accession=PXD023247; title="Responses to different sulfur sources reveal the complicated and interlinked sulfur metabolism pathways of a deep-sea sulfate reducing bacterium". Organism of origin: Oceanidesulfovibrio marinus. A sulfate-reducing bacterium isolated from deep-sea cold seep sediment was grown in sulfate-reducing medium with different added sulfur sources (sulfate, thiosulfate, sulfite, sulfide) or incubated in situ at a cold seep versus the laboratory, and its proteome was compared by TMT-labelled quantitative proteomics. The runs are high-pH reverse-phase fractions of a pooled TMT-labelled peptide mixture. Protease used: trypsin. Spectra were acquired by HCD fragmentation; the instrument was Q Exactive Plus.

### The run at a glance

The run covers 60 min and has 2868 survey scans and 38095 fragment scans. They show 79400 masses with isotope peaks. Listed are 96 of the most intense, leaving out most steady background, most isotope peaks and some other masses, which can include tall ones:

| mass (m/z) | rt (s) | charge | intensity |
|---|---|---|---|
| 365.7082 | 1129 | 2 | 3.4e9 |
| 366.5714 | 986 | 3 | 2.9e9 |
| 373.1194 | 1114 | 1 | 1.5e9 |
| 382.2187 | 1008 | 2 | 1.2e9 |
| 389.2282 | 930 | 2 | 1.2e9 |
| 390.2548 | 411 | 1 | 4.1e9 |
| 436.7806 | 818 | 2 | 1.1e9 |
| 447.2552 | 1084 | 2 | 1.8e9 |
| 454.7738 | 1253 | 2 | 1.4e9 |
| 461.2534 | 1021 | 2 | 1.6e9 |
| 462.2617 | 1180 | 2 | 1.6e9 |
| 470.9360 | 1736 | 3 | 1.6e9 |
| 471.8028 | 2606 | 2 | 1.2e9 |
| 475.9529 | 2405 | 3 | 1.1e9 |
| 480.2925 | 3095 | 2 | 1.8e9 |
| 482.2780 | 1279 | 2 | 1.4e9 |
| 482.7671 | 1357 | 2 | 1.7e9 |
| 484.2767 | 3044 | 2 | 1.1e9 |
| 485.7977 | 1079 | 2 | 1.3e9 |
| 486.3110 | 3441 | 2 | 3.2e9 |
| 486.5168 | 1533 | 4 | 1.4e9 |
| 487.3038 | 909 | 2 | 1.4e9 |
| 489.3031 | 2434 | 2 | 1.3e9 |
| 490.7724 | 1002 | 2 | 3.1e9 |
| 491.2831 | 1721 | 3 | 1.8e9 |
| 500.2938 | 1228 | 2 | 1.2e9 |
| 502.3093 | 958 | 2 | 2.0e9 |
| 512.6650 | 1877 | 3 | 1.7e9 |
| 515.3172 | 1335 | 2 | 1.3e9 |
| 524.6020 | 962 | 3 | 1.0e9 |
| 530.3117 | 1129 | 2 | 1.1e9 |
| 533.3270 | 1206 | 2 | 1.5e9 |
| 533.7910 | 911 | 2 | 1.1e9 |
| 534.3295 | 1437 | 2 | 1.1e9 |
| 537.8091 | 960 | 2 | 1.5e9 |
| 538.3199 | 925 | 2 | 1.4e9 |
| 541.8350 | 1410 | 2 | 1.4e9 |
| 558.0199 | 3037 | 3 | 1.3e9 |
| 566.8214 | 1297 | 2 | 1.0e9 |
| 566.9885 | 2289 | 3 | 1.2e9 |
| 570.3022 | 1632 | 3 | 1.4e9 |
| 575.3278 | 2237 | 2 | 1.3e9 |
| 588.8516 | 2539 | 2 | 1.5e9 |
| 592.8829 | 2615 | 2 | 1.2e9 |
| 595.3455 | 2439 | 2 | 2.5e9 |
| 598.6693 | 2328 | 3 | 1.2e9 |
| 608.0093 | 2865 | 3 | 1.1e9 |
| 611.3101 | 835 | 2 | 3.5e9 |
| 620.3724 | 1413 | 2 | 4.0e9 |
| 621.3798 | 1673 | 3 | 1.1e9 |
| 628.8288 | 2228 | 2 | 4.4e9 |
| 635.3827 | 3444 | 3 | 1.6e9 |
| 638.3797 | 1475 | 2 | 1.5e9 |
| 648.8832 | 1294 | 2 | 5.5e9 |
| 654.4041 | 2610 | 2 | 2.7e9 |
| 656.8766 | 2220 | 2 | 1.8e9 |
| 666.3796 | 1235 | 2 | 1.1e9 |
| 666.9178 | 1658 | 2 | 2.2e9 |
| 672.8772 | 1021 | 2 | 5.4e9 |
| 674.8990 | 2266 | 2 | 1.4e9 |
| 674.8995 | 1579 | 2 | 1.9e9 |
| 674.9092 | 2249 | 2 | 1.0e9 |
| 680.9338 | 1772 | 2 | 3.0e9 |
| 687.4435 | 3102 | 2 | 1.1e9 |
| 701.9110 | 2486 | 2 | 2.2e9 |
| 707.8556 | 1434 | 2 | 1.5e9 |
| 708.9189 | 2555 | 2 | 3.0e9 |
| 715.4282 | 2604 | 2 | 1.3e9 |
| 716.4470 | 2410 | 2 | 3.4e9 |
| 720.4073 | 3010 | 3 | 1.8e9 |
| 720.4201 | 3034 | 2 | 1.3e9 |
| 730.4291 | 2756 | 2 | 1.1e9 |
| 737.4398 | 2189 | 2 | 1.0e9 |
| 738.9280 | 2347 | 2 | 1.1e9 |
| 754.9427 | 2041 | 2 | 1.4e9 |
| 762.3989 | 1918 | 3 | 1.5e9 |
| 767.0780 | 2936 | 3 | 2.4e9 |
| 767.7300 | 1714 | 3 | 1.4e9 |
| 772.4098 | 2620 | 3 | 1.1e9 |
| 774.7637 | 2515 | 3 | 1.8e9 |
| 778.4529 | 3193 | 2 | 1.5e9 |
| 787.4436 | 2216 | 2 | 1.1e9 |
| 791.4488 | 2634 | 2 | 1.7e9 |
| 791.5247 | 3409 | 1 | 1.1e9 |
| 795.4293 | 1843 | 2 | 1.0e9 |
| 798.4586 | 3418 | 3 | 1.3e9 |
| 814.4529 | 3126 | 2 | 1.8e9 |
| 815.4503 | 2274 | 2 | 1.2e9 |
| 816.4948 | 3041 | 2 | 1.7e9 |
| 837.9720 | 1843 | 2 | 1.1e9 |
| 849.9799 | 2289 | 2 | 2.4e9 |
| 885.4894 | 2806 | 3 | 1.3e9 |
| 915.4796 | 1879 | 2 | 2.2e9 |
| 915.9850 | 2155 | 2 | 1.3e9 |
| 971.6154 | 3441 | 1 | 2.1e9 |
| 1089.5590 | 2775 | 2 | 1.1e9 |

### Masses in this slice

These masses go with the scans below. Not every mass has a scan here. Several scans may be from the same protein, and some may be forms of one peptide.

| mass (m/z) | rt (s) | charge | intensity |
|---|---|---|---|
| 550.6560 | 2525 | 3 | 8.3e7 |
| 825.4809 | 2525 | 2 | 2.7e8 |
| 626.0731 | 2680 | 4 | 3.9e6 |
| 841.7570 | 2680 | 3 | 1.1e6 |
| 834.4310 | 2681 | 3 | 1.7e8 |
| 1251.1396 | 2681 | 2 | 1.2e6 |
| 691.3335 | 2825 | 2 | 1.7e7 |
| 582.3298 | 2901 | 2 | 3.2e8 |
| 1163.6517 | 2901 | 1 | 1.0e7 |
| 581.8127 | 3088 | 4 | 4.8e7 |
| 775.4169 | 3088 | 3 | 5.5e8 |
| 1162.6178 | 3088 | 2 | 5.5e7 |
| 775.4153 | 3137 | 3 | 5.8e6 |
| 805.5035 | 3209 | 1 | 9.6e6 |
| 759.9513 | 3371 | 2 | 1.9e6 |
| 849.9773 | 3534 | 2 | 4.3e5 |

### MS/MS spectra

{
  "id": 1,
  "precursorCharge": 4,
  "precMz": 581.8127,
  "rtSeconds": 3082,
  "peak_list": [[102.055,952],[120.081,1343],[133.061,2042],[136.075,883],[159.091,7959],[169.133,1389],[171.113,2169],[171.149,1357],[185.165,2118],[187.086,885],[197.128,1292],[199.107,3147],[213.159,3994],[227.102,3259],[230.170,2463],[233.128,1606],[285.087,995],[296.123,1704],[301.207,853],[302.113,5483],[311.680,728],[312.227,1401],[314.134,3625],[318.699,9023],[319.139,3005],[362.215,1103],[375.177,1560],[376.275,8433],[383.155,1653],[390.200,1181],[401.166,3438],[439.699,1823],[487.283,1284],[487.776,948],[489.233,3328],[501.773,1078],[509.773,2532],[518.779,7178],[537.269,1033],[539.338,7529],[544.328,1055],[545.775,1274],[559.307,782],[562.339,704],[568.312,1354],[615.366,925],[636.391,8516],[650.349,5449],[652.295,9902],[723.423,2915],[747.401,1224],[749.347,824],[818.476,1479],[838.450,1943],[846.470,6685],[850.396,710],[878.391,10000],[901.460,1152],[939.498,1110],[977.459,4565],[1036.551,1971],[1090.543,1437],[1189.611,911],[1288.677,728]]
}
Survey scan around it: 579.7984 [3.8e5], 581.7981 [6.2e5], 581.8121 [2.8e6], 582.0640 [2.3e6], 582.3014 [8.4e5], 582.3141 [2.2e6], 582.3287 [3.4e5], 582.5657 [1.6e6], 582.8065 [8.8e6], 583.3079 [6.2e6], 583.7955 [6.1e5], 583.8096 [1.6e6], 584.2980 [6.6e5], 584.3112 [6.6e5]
Assignment: (+229.16)-C(+57.02)FDPEVLVVPTDSPYK(+229.16)
Reliability: 99%
Competing matches: nothing close
Protein: Tripartite tricarboxylate transporter substrate binding protein (DQK91_02585, A0A6P1ZQS4)
Fragment annotation:
102.055,E immonium
120.081,F immonium
136.075,Y immonium
169.133,int(VP-CO)
171.113,int(PT-CO)
185.165,int(VL-CO)
197.128,int(VP)
199.107,int(PT)
213.159,int(VL)
227.102,int(PE)
230.170,cleaved tag
296.123,int(PTD-H2O)
312.227,int(VLV)
314.134,int(PTD)
318.699,y(3)++
362.215,y(4)++
376.275,y(1)
390.200,b(1)
401.166,int(PTDS)
509.773,y(7)-H2O++
518.779,y(7)++
537.269,b(2)
539.338,y(2)
559.307,y(8)-H2O++
568.312,y(8)++
636.391,y(3)
652.295,b(3)
723.423,y(4)
749.347,b(4)
838.450,y(5)
850.396,a(5)
878.391,b(5)
939.498,y(6)
977.459,b(6)
1036.551,y(7)
1090.543,b(7)
1189.611,b(8)
1288.677,b(9)

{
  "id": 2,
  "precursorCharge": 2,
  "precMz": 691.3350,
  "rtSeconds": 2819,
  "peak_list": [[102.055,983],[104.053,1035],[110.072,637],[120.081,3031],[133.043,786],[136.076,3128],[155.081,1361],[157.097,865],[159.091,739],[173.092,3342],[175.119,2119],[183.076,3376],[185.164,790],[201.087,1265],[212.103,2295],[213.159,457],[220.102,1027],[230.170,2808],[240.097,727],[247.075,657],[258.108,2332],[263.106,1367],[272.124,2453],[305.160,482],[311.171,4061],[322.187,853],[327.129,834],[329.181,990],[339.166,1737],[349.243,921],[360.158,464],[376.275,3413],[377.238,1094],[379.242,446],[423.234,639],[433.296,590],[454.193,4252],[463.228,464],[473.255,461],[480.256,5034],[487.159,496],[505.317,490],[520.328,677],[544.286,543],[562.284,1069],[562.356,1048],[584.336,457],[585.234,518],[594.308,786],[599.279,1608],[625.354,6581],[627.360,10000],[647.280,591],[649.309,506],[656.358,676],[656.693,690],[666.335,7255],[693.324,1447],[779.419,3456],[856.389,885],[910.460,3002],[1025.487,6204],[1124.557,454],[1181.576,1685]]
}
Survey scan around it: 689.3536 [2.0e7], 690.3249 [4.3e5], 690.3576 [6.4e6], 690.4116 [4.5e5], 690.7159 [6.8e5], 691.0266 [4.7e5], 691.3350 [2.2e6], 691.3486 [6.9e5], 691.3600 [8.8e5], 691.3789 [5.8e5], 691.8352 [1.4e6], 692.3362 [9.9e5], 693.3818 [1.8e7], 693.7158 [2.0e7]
Assignment: EAGVDMLWGTFR
Reliability: 99%
Competing matches: nothing close
Protein: Tripartite tricarboxylate transporter substrate binding protein (DQK91_02585, A0A6P1ZQS4)
Fragment annotation:
102.055,a(1)
104.053,M immonium
120.081,F immonium
157.097,int(GV)
159.091,W immonium
173.092,a(2)
175.119,y(1)
183.076,b(2)-H2O
201.087,b(2)
240.097,b(3)-H2O
247.075,int(DM)
258.108,b(3)
272.124,int(GVD)
305.160,y(2)-NH3
322.187,y(2)
339.166,b(4)-H2O
360.158,int(DML)
423.234,y(3)
454.193,b(5)-H2O
463.228,y(4)-NH3
480.256,y(4)
585.234,b(6)-H2O
649.309,y(5)-NH3
666.335,y(5)
779.419,y(6)
910.460,y(7)
1025.487,y(8)
1124.557,y(9)
1181.576,y(10)

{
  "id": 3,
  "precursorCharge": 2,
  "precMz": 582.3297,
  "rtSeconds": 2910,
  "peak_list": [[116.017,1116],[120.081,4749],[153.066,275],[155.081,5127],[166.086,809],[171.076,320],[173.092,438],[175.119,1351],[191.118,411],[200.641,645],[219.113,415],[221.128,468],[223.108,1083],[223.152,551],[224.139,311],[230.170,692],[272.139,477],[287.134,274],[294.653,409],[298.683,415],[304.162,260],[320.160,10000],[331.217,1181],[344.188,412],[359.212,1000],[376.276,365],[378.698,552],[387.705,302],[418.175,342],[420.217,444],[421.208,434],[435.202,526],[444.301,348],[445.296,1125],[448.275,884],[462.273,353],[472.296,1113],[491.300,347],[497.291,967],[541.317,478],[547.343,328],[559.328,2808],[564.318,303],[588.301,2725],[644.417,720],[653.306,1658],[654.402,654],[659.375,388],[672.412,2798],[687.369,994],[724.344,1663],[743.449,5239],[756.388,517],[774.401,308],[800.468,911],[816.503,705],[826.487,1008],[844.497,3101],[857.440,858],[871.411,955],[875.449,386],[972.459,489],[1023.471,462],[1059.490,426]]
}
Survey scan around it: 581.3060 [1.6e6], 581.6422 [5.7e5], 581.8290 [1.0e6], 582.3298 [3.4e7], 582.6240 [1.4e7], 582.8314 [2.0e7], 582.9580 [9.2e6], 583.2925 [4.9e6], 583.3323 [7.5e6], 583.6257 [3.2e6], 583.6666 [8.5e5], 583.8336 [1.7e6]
Assignment: (+229.16)-EISIATPGF
Reliability: 99%
Competing matches: nothing close
Protein: Tripartite tricarboxylate transporter substrate binding protein (DQK91_02585, A0A6P1ZQS4)
Fragment annotation:
120.081,F immonium
155.081,int(PG)
166.086,y(1)
173.092,int(AT)
223.108,y(2)
230.170,cleaved tag
320.160,y(3)
331.217,a(1)
359.212,b(1)
421.208,y(4)
444.301,a(2)
472.296,b(2)
541.317,b(3)-H2O
559.328,b(3)
644.417,a(4)
654.402,b(4)-H2O
672.412,b(4)
743.449,b(5)
816.503,a(6)
826.487,b(6)-H2O
844.497,b(6)

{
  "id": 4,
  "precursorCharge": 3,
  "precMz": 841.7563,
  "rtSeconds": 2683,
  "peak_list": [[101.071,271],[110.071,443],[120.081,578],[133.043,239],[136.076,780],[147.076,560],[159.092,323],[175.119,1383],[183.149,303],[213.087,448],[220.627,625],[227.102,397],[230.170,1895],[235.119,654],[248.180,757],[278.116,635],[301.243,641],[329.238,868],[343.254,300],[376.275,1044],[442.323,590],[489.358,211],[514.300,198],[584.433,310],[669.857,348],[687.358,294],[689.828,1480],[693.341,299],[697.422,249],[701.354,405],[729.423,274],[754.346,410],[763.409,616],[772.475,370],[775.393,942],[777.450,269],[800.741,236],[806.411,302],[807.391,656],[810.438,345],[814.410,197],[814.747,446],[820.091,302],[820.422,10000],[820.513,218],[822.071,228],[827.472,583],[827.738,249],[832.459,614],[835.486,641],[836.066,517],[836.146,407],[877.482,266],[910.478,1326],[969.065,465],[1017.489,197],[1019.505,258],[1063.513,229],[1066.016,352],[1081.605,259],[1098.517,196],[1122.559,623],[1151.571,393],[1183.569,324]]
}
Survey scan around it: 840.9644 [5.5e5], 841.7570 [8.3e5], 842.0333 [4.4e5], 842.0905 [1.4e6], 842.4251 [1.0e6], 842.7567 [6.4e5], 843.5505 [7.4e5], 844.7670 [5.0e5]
Assignment: (+229.16)-VLGIM(+15.99)QEEPHPDFPGVSTFR plus a sodium ion in place of a proton (+21.982 Da), site not determined
Reliability: 40%
Competing matches: nothing close
Protein: Tripartite tricarboxylate transporter substrate binding protein (DQK91_02585, A0A6P1ZQS4), if the peptide is right
Fragment annotation:
101.071,Q immonium
110.071,H immonium
120.081,F immonium
175.119,y(1)
230.170,cleaved tag
301.243,a(1)
329.238,b(1)
442.323,b(2)
701.354,b(10)++
754.346,y(13)++
763.409,y(7)
807.391,b(12)++
820.422,p-CH4SO+++
910.478,y(8)
1122.559,y(10)

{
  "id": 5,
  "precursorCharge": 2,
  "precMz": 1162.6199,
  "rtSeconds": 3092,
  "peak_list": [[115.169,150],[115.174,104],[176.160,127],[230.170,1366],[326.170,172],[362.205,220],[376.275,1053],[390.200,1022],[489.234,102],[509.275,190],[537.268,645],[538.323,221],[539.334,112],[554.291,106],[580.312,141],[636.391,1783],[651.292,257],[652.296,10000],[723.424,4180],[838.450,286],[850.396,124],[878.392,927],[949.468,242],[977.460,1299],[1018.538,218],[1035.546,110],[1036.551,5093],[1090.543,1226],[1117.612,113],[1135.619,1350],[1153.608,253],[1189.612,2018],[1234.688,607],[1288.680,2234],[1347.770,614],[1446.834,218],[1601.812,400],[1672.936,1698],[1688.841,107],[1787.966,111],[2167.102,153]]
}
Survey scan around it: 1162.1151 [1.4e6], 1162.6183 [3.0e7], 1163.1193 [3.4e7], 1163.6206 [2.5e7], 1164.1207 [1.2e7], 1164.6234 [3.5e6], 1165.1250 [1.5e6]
The same neutral mass as scan 1, at another charge and at about the same time. Recurring here: that scan's b(8), b(9), y(1), y(2), y(3), y(4), y(5) and y(7).
Assignment: (+229.16)-C(+57.02)FDPEVLVVPTDSPYK(+229.16)
Reliability: 99%
Competing matches: nothing close
Protein: Tripartite tricarboxylate transporter substrate binding protein (DQK91_02585, A0A6P1ZQS4)
Fragment annotation:
230.170,cleaved tag
326.170,int(PEV)
362.205,a(1)
376.275,y(1)
390.200,b(1)
509.275,a(2)
537.268,b(2)
538.323,int(PEVLV)
539.334,y(2)
636.391,y(3)
652.296,b(3)
723.424,y(4)
838.450,y(5)
850.396,a(5)
878.392,b(5)
949.468,a(6)
977.460,b(6)
1018.538,y(7)-H2O
1036.551,y(7)
1090.543,b(7)
1117.612,y(8)-H2O
1135.619,y(8)
1153.608,p-H2O++
1189.612,b(8)
1234.688,y(9)
1288.680,b(9)
1347.770,y(10)
1446.834,y(11)
1601.812,b(12)
1672.936,y(13)
1688.841,b(13)
1787.966,y(14)

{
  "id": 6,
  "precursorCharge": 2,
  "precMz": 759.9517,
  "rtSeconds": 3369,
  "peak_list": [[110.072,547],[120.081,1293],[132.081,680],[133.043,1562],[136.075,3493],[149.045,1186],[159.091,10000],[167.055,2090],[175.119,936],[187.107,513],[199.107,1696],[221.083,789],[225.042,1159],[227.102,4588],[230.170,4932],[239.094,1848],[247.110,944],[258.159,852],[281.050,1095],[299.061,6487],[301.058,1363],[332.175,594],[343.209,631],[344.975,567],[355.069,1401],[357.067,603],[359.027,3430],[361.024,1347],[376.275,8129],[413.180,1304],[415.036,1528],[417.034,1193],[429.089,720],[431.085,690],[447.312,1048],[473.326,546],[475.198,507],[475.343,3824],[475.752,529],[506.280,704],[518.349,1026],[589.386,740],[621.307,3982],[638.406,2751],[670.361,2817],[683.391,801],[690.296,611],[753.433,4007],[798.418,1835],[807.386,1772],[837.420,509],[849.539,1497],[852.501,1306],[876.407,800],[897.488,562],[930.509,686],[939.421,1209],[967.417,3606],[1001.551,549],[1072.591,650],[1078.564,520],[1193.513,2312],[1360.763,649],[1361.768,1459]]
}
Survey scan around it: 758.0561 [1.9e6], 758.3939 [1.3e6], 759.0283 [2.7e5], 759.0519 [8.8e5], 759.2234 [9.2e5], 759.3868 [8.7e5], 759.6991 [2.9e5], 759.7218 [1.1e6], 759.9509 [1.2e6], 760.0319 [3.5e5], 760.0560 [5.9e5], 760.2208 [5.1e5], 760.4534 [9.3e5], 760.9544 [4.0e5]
Assignment: (+229.16)-T(-18.01)LEDFLAAAK(+229.16)
Reliability: 40%
Competing matches: (+229.16)-TLED(-18.01)FLAAAK(+229.16), probability 25%; (+229.16)-TLE(-18.01)DFLAAAK(+229.16), probability 20%
Protein: Tripartite tricarboxylate transporter substrate binding protein (DQK91_02585, A0A6P1ZQS4)
Fragment annotation (top candidate):
120.081,F immonium
230.170,cleaved tag
376.275,y(1)
447.312,y(2)
518.349,y(3)
589.386,y(4)
670.361,b(4)
849.539,y(6)
930.509,b(6)
1001.551,b(7)
1072.591,b(8)

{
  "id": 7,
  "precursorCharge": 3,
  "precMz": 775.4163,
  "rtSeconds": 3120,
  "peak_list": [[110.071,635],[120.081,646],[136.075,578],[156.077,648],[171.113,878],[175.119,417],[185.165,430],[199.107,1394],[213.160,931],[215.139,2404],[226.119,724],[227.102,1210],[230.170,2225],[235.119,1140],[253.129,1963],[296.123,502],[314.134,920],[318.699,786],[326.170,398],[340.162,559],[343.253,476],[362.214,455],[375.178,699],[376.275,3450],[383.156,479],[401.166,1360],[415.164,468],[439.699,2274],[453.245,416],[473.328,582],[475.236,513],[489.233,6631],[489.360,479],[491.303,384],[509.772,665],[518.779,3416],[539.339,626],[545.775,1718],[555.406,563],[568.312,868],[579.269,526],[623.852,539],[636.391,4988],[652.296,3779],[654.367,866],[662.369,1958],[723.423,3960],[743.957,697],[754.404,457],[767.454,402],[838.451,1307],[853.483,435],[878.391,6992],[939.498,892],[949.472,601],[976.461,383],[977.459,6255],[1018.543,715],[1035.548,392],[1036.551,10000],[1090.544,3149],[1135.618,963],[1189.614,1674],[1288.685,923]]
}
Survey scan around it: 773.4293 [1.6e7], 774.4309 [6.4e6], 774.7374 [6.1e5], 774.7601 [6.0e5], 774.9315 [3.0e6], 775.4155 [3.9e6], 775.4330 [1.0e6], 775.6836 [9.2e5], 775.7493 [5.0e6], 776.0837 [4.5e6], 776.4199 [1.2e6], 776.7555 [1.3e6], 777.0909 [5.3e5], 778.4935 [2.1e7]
The same neutral mass as scan 5, at another charge and at about the same time. The peaks in common include scan 5's b(9), y(1), y(2), y(3), y(4), y(5), y(7) and y(8).
Assignment: (+229.16)-C(+57.02)FDPEVLVVPTDSPYK(+229.16)
Reliability: 99%
Competing matches: nothing close
Protein: Tripartite tricarboxylate transporter substrate binding protein (DQK91_02585, A0A6P1ZQS4)
Fragment annotation:
120.081,F immonium
136.075,Y immonium
171.113,int(PT-CO)
185.165,int(VL-CO)
199.107,int(PT)
213.160,int(VL)
227.102,int(PE)
230.170,cleaved tag
296.123,int(PTD-H2O)
314.134,int(PTD)
318.699,y(3)++
326.170,int(PEV)
362.214,y(4)++
376.275,y(1)
401.166,int(PTDS)
509.772,y(7)-H2O++
518.779,y(7)++
539.339,y(2)
568.312,y(8)++
636.391,y(3)
652.296,b(3)
723.423,y(4)
838.451,y(5)
878.391,b(5)
939.498,y(6)
977.459,b(6)
1018.543,y(7)-H2O
1036.551,y(7)
1090.544,b(7)
1135.618,y(8)
1189.614,b(8)
1288.685,b(9)

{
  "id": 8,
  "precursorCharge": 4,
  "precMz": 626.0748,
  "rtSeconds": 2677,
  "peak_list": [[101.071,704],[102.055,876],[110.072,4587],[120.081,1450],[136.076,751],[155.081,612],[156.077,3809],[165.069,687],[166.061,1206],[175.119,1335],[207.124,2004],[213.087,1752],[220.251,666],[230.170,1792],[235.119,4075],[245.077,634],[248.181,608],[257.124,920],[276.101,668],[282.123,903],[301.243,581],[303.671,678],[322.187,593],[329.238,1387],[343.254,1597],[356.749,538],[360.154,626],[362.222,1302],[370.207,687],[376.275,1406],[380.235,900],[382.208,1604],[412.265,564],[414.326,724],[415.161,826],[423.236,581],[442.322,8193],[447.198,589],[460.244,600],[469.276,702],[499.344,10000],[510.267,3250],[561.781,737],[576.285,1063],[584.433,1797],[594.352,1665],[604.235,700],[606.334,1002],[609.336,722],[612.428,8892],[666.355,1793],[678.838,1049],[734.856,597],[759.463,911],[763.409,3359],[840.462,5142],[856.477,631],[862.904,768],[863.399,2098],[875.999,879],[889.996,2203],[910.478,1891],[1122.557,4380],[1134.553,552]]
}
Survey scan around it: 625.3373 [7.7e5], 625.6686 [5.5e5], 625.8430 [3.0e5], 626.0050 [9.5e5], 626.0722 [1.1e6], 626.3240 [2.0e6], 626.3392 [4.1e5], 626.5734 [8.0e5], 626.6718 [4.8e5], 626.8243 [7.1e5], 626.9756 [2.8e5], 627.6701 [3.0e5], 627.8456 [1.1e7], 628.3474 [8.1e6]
Assignment: (+229.16)-VLGIM(+15.99)QEEPHPDFPGVSTFR
Reliability: 99%
Competing matches: nothing close
Protein: Tripartite tricarboxylate transporter substrate binding protein (DQK91_02585, A0A6P1ZQS4)
Fragment annotation:
101.071,Q immonium
102.055,E immonium
110.072,H immonium
120.081,F immonium
155.081,int(PG)
175.119,y(1)
207.124,int(PH-CO)
213.087,int(PD)
230.170,cleaved tag
235.119,int(PH)
276.101,int(M(+15.99)Q)
301.243,a(1)
322.187,y(2)
329.238,b(1)
360.154,int(PDF)
382.208,y(7)++
414.326,a(2)
423.236,y(3)
442.322,b(2)
447.198,int(PHPD)
499.344,b(3)
510.267,y(4)
561.781,y(10)++
584.433,a(4)
609.336,y(5)
612.428,b(4)
666.355,y(6)
678.838,y(12)++
759.463,b(5)
763.409,y(7)
862.904,y(15)-H2O++
863.399,y(15)-NH3++
910.478,y(8)
1122.557,y(10)

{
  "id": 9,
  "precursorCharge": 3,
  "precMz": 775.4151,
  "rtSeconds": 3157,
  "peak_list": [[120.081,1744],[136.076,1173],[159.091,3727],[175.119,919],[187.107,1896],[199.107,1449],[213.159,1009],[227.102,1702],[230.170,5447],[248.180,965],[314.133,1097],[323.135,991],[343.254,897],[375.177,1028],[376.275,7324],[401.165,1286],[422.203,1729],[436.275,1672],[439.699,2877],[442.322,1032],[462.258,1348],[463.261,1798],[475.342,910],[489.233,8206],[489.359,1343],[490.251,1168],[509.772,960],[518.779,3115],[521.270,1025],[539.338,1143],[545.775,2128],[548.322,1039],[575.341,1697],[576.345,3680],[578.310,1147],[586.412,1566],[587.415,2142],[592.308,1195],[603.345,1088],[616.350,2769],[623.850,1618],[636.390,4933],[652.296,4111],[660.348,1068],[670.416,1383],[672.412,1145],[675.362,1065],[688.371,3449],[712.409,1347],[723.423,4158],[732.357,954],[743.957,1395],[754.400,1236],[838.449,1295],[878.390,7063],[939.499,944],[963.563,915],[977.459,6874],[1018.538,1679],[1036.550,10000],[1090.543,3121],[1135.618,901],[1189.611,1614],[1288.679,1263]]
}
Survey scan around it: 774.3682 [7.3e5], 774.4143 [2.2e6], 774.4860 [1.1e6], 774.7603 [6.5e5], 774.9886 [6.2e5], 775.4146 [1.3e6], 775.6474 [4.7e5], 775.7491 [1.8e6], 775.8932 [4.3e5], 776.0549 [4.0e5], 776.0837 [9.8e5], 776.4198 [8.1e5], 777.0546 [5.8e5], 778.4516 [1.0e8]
The same neutral mass as scan 5, at another charge. Shared peaks include that scan's b(9), y(1), y(2), y(3), y(4), y(5), y(7) and y(8).
Assignment: (+229.16)-C(+57.02)FDPEVLVVPTDSPYK(+229.16)
Reliability: 99%
Competing matches: nothing close
Protein: Tripartite tricarboxylate transporter substrate binding protein (DQK91_02585, A0A6P1ZQS4)
Fragment annotation:
120.081,F immonium
136.076,Y immonium
199.107,int(PT)
213.159,int(VL)
227.102,int(PE)
230.170,cleaved tag
314.133,int(PTD)
376.275,y(1)
401.165,int(PTDS)
509.772,y(7)-H2O++
518.779,y(7)++
539.338,y(2)
636.390,y(3)
652.296,b(3)
723.423,y(4)
838.449,y(5)
878.390,b(5)
939.499,y(6)
977.459,b(6)
1018.538,y(7)-H2O
1036.550,y(7)
1090.543,b(7)
1135.618,y(8)
1189.611,b(8)
1288.679,b(9)

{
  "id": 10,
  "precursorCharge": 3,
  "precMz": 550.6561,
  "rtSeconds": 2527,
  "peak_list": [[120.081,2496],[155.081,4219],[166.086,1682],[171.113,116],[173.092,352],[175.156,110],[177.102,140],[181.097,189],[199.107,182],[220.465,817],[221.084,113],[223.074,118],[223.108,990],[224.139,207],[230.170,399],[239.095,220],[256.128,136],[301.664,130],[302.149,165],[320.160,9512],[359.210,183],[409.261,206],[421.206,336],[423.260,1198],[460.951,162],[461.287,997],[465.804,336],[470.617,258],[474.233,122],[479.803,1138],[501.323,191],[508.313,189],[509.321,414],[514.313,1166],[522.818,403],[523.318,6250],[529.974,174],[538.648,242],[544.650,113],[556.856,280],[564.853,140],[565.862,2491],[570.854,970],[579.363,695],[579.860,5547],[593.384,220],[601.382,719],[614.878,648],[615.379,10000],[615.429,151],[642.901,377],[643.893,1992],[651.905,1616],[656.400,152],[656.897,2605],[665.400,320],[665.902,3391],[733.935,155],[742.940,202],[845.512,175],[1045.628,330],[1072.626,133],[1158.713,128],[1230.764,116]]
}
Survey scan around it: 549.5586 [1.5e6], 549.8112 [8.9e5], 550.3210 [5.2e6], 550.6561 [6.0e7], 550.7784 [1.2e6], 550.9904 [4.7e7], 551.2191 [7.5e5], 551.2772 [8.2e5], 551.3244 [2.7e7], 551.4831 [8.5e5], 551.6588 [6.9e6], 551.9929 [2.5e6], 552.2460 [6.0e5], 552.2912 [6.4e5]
Against scan 3, the neutral mass is about 486.30 Da heavier. The peaks in common include scan 3's b(1), y(1), y(2), y(3) and y(4). Shifted by that mass: scan 3's b(3) to 1045.628 (b(5) here), b(4) to 1158.713 (b(6) here).
Assignment: (+229.16)-EK(+229.16)EISIATPGF
Reliability: 99%
Competing matches: nothing close
Protein: Tripartite tricarboxylate transporter substrate binding protein (DQK91_02585, A0A6P1ZQS4)
Fragment annotation:
120.081,F immonium
155.081,int(PG)
166.086,y(1)
171.113,int(TP-CO)
173.092,int(AT)
181.097,int(TP-H2O)
199.107,int(TP)
223.108,y(2)
230.170,cleaved tag
256.128,int(TPG)
302.149,y(3)-H2O
320.160,y(3)
359.210,b(1)
421.206,y(4)
423.260,b(3)++
474.233,y(5)-H2O
479.803,b(4)++
514.313,b(5)-H2O++
523.318,b(5)++
544.650,p-H2O+++
570.854,b(6)-H2O++
579.860,b(6)++
615.379,b(7)++
656.897,b(8)-H2O++
665.902,b(8)++
733.935,b(10)-H2O++
742.940,b(10)++
845.512,b(3)
1045.628,b(5)
1158.713,b(6)

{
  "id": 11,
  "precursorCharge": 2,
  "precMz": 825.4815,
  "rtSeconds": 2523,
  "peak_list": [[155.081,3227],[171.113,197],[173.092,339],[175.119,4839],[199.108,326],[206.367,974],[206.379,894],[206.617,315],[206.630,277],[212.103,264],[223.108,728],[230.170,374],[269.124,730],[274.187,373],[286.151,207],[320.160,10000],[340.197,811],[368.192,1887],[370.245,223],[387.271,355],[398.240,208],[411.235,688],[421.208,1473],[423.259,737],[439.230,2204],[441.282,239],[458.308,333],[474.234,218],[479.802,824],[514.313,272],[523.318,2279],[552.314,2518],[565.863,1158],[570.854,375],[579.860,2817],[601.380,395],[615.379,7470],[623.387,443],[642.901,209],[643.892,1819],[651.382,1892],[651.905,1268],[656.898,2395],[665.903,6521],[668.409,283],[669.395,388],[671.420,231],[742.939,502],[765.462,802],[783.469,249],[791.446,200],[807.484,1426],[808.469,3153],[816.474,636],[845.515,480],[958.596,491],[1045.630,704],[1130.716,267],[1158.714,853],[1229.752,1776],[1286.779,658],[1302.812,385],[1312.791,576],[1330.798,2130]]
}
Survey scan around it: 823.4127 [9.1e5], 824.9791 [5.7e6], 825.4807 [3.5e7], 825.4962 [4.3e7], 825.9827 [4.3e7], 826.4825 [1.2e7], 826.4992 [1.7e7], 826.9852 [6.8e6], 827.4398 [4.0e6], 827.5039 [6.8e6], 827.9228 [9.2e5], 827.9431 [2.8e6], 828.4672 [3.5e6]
The same neutral mass as scan 10, at another charge and at about the same time. Shared peaks include that scan's b(6), b(6)++, b(7)++, b(8)++, b(10)++, y(2), y(3) and y(4).
Assignment: (+229.16)-EK(+229.16)EISIATPGF
Reliability: 99%
Competing matches: nothing close
Protein: Tripartite tricarboxylate transporter substrate binding protein (DQK91_02585, A0A6P1ZQS4)
Fragment annotation:
155.081,int(PG)
171.113,int(TP-CO)
173.092,int(AT)
199.108,int(TP)
223.108,y(2)
230.170,cleaved tag
320.160,y(3)
421.208,y(4)
474.234,y(5)-H2O
514.313,b(5)-H2O++
523.318,b(5)++
570.854,b(6)-H2O++
579.860,b(6)++
615.379,b(7)++
656.898,b(8)-H2O++
665.903,b(8)++
742.939,b(10)++
816.474,p-H2O++
845.515,b(3)
958.596,b(4)
1045.630,b(5)
1130.716,a(6)
1158.714,b(6)
1229.752,b(7)
1312.791,b(8)-H2O
1330.798,b(8)

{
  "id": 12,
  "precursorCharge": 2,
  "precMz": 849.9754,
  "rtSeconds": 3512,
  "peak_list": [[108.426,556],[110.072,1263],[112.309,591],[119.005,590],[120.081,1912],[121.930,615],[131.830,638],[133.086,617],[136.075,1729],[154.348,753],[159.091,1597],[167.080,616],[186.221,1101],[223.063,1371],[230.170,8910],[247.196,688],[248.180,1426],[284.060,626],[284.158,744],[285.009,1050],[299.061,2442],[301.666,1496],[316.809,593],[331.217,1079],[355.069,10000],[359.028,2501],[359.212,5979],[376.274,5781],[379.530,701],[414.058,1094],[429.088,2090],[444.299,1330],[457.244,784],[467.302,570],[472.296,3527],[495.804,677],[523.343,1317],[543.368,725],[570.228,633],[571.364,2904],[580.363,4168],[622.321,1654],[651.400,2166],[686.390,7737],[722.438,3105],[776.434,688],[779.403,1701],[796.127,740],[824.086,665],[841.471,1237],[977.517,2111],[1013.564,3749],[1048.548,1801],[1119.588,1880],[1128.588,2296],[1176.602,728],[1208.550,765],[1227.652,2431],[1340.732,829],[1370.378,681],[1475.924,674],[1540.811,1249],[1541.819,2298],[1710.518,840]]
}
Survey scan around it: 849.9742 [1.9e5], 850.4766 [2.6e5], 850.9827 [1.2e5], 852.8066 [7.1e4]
Assignment: (+229.16)-EIVDYQAAGFK(+229.16)
Reliability: 99%
Competing matches: nothing close
Protein: Tripartite tricarboxylate transporter substrate binding protein (DQK91_02585, A0A6P1ZQS4)
Fragment annotation:
120.081,F immonium
136.075,Y immonium
230.170,cleaved tag
331.217,a(1)
359.212,b(1)
376.274,y(1)
444.299,a(2)
472.296,b(2)
523.343,y(2)
543.368,a(3)
571.364,b(3)
580.363,y(3)
651.400,y(4)
686.390,b(4)
722.438,y(5)
977.517,b(6)
1013.564,y(7)
1048.548,b(7)
1119.588,b(8)
1128.588,y(8)
1176.602,b(9)
1227.652,y(9)
1340.732,y(10)

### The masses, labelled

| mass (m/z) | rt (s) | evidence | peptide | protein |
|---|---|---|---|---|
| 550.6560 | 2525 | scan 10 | (+229.16)-EK(+229.16)EISIATPGF | Tripartite tricarboxylate transporter substrate binding protein (A0A6P1ZQS4) |
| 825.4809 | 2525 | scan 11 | (+229.16)-EK(+229.16)EISIATPGF | Tripartite tricarboxylate transporter substrate binding protein (A0A6P1ZQS4) |
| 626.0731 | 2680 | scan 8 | (+229.16)-VLGIM(+15.99)QEEPHPDFPGVSTFR | Tripartite tricarboxylate transporter substrate binding protein (A0A6P1ZQS4) |
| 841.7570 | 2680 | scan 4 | (+229.16)-VLGIM(+15.99)QEEPHPDFPGVSTFR with a sodium ion in place of a proton (+21.982 Da) (unlocalised) (only a guess) | Tripartite tricarboxylate transporter substrate binding protein (A0A6P1ZQS4), if the peptide is right |
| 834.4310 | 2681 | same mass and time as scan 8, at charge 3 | (+229.16)-VLGIM(+15.99)QEEPHPDFPGVSTFR | Tripartite tricarboxylate transporter substrate binding protein (A0A6P1ZQS4) |
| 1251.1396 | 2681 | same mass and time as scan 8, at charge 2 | (+229.16)-VLGIM(+15.99)QEEPHPDFPGVSTFR | Tripartite tricarboxylate transporter substrate binding protein (A0A6P1ZQS4) |
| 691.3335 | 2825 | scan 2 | EAGVDMLWGTFR | Tripartite tricarboxylate transporter substrate binding protein (A0A6P1ZQS4) |
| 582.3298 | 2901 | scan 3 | (+229.16)-EISIATPGF | Tripartite tricarboxylate transporter substrate binding protein (A0A6P1ZQS4) |
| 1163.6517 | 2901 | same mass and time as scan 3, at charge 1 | (+229.16)-EISIATPGF | Tripartite tricarboxylate transporter substrate binding protein (A0A6P1ZQS4) |
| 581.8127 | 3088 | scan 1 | (+229.16)-C(+57.02)FDPEVLVVPTDSPYK(+229.16) | Tripartite tricarboxylate transporter substrate binding protein (A0A6P1ZQS4) |
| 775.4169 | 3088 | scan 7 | (+229.16)-C(+57.02)FDPEVLVVPTDSPYK(+229.16) | Tripartite tricarboxylate transporter substrate binding protein (A0A6P1ZQS4) |
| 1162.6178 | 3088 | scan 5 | (+229.16)-C(+57.02)FDPEVLVVPTDSPYK(+229.16) | Tripartite tricarboxylate transporter substrate binding protein (A0A6P1ZQS4) |
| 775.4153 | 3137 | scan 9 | (+229.16)-C(+57.02)FDPEVLVVPTDSPYK(+229.16) | Tripartite tricarboxylate transporter substrate binding protein (A0A6P1ZQS4) |
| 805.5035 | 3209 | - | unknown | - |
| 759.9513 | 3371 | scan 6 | (+229.16)-T(-18.01)LEDFLAAAK(+229.16) (site uncertain) | Tripartite tricarboxylate transporter substrate binding protein (A0A6P1ZQS4) |
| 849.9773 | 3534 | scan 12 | (+229.16)-EIVDYQAAGFK(+229.16) | Tripartite tricarboxylate transporter substrate binding protein (A0A6P1ZQS4) |

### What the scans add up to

- Scans 1, 2, 3, 5, 6, 7, 8, 9, 10, 11 and 12: 7 peptides of Tripartite tricarboxylate transporter substrate binding protein (DQK91_02585, A0A6P1ZQS4). These scans cover residues 121-157, 217-248 and 259-269 of its 316 residues. Scan 4 may belong here too.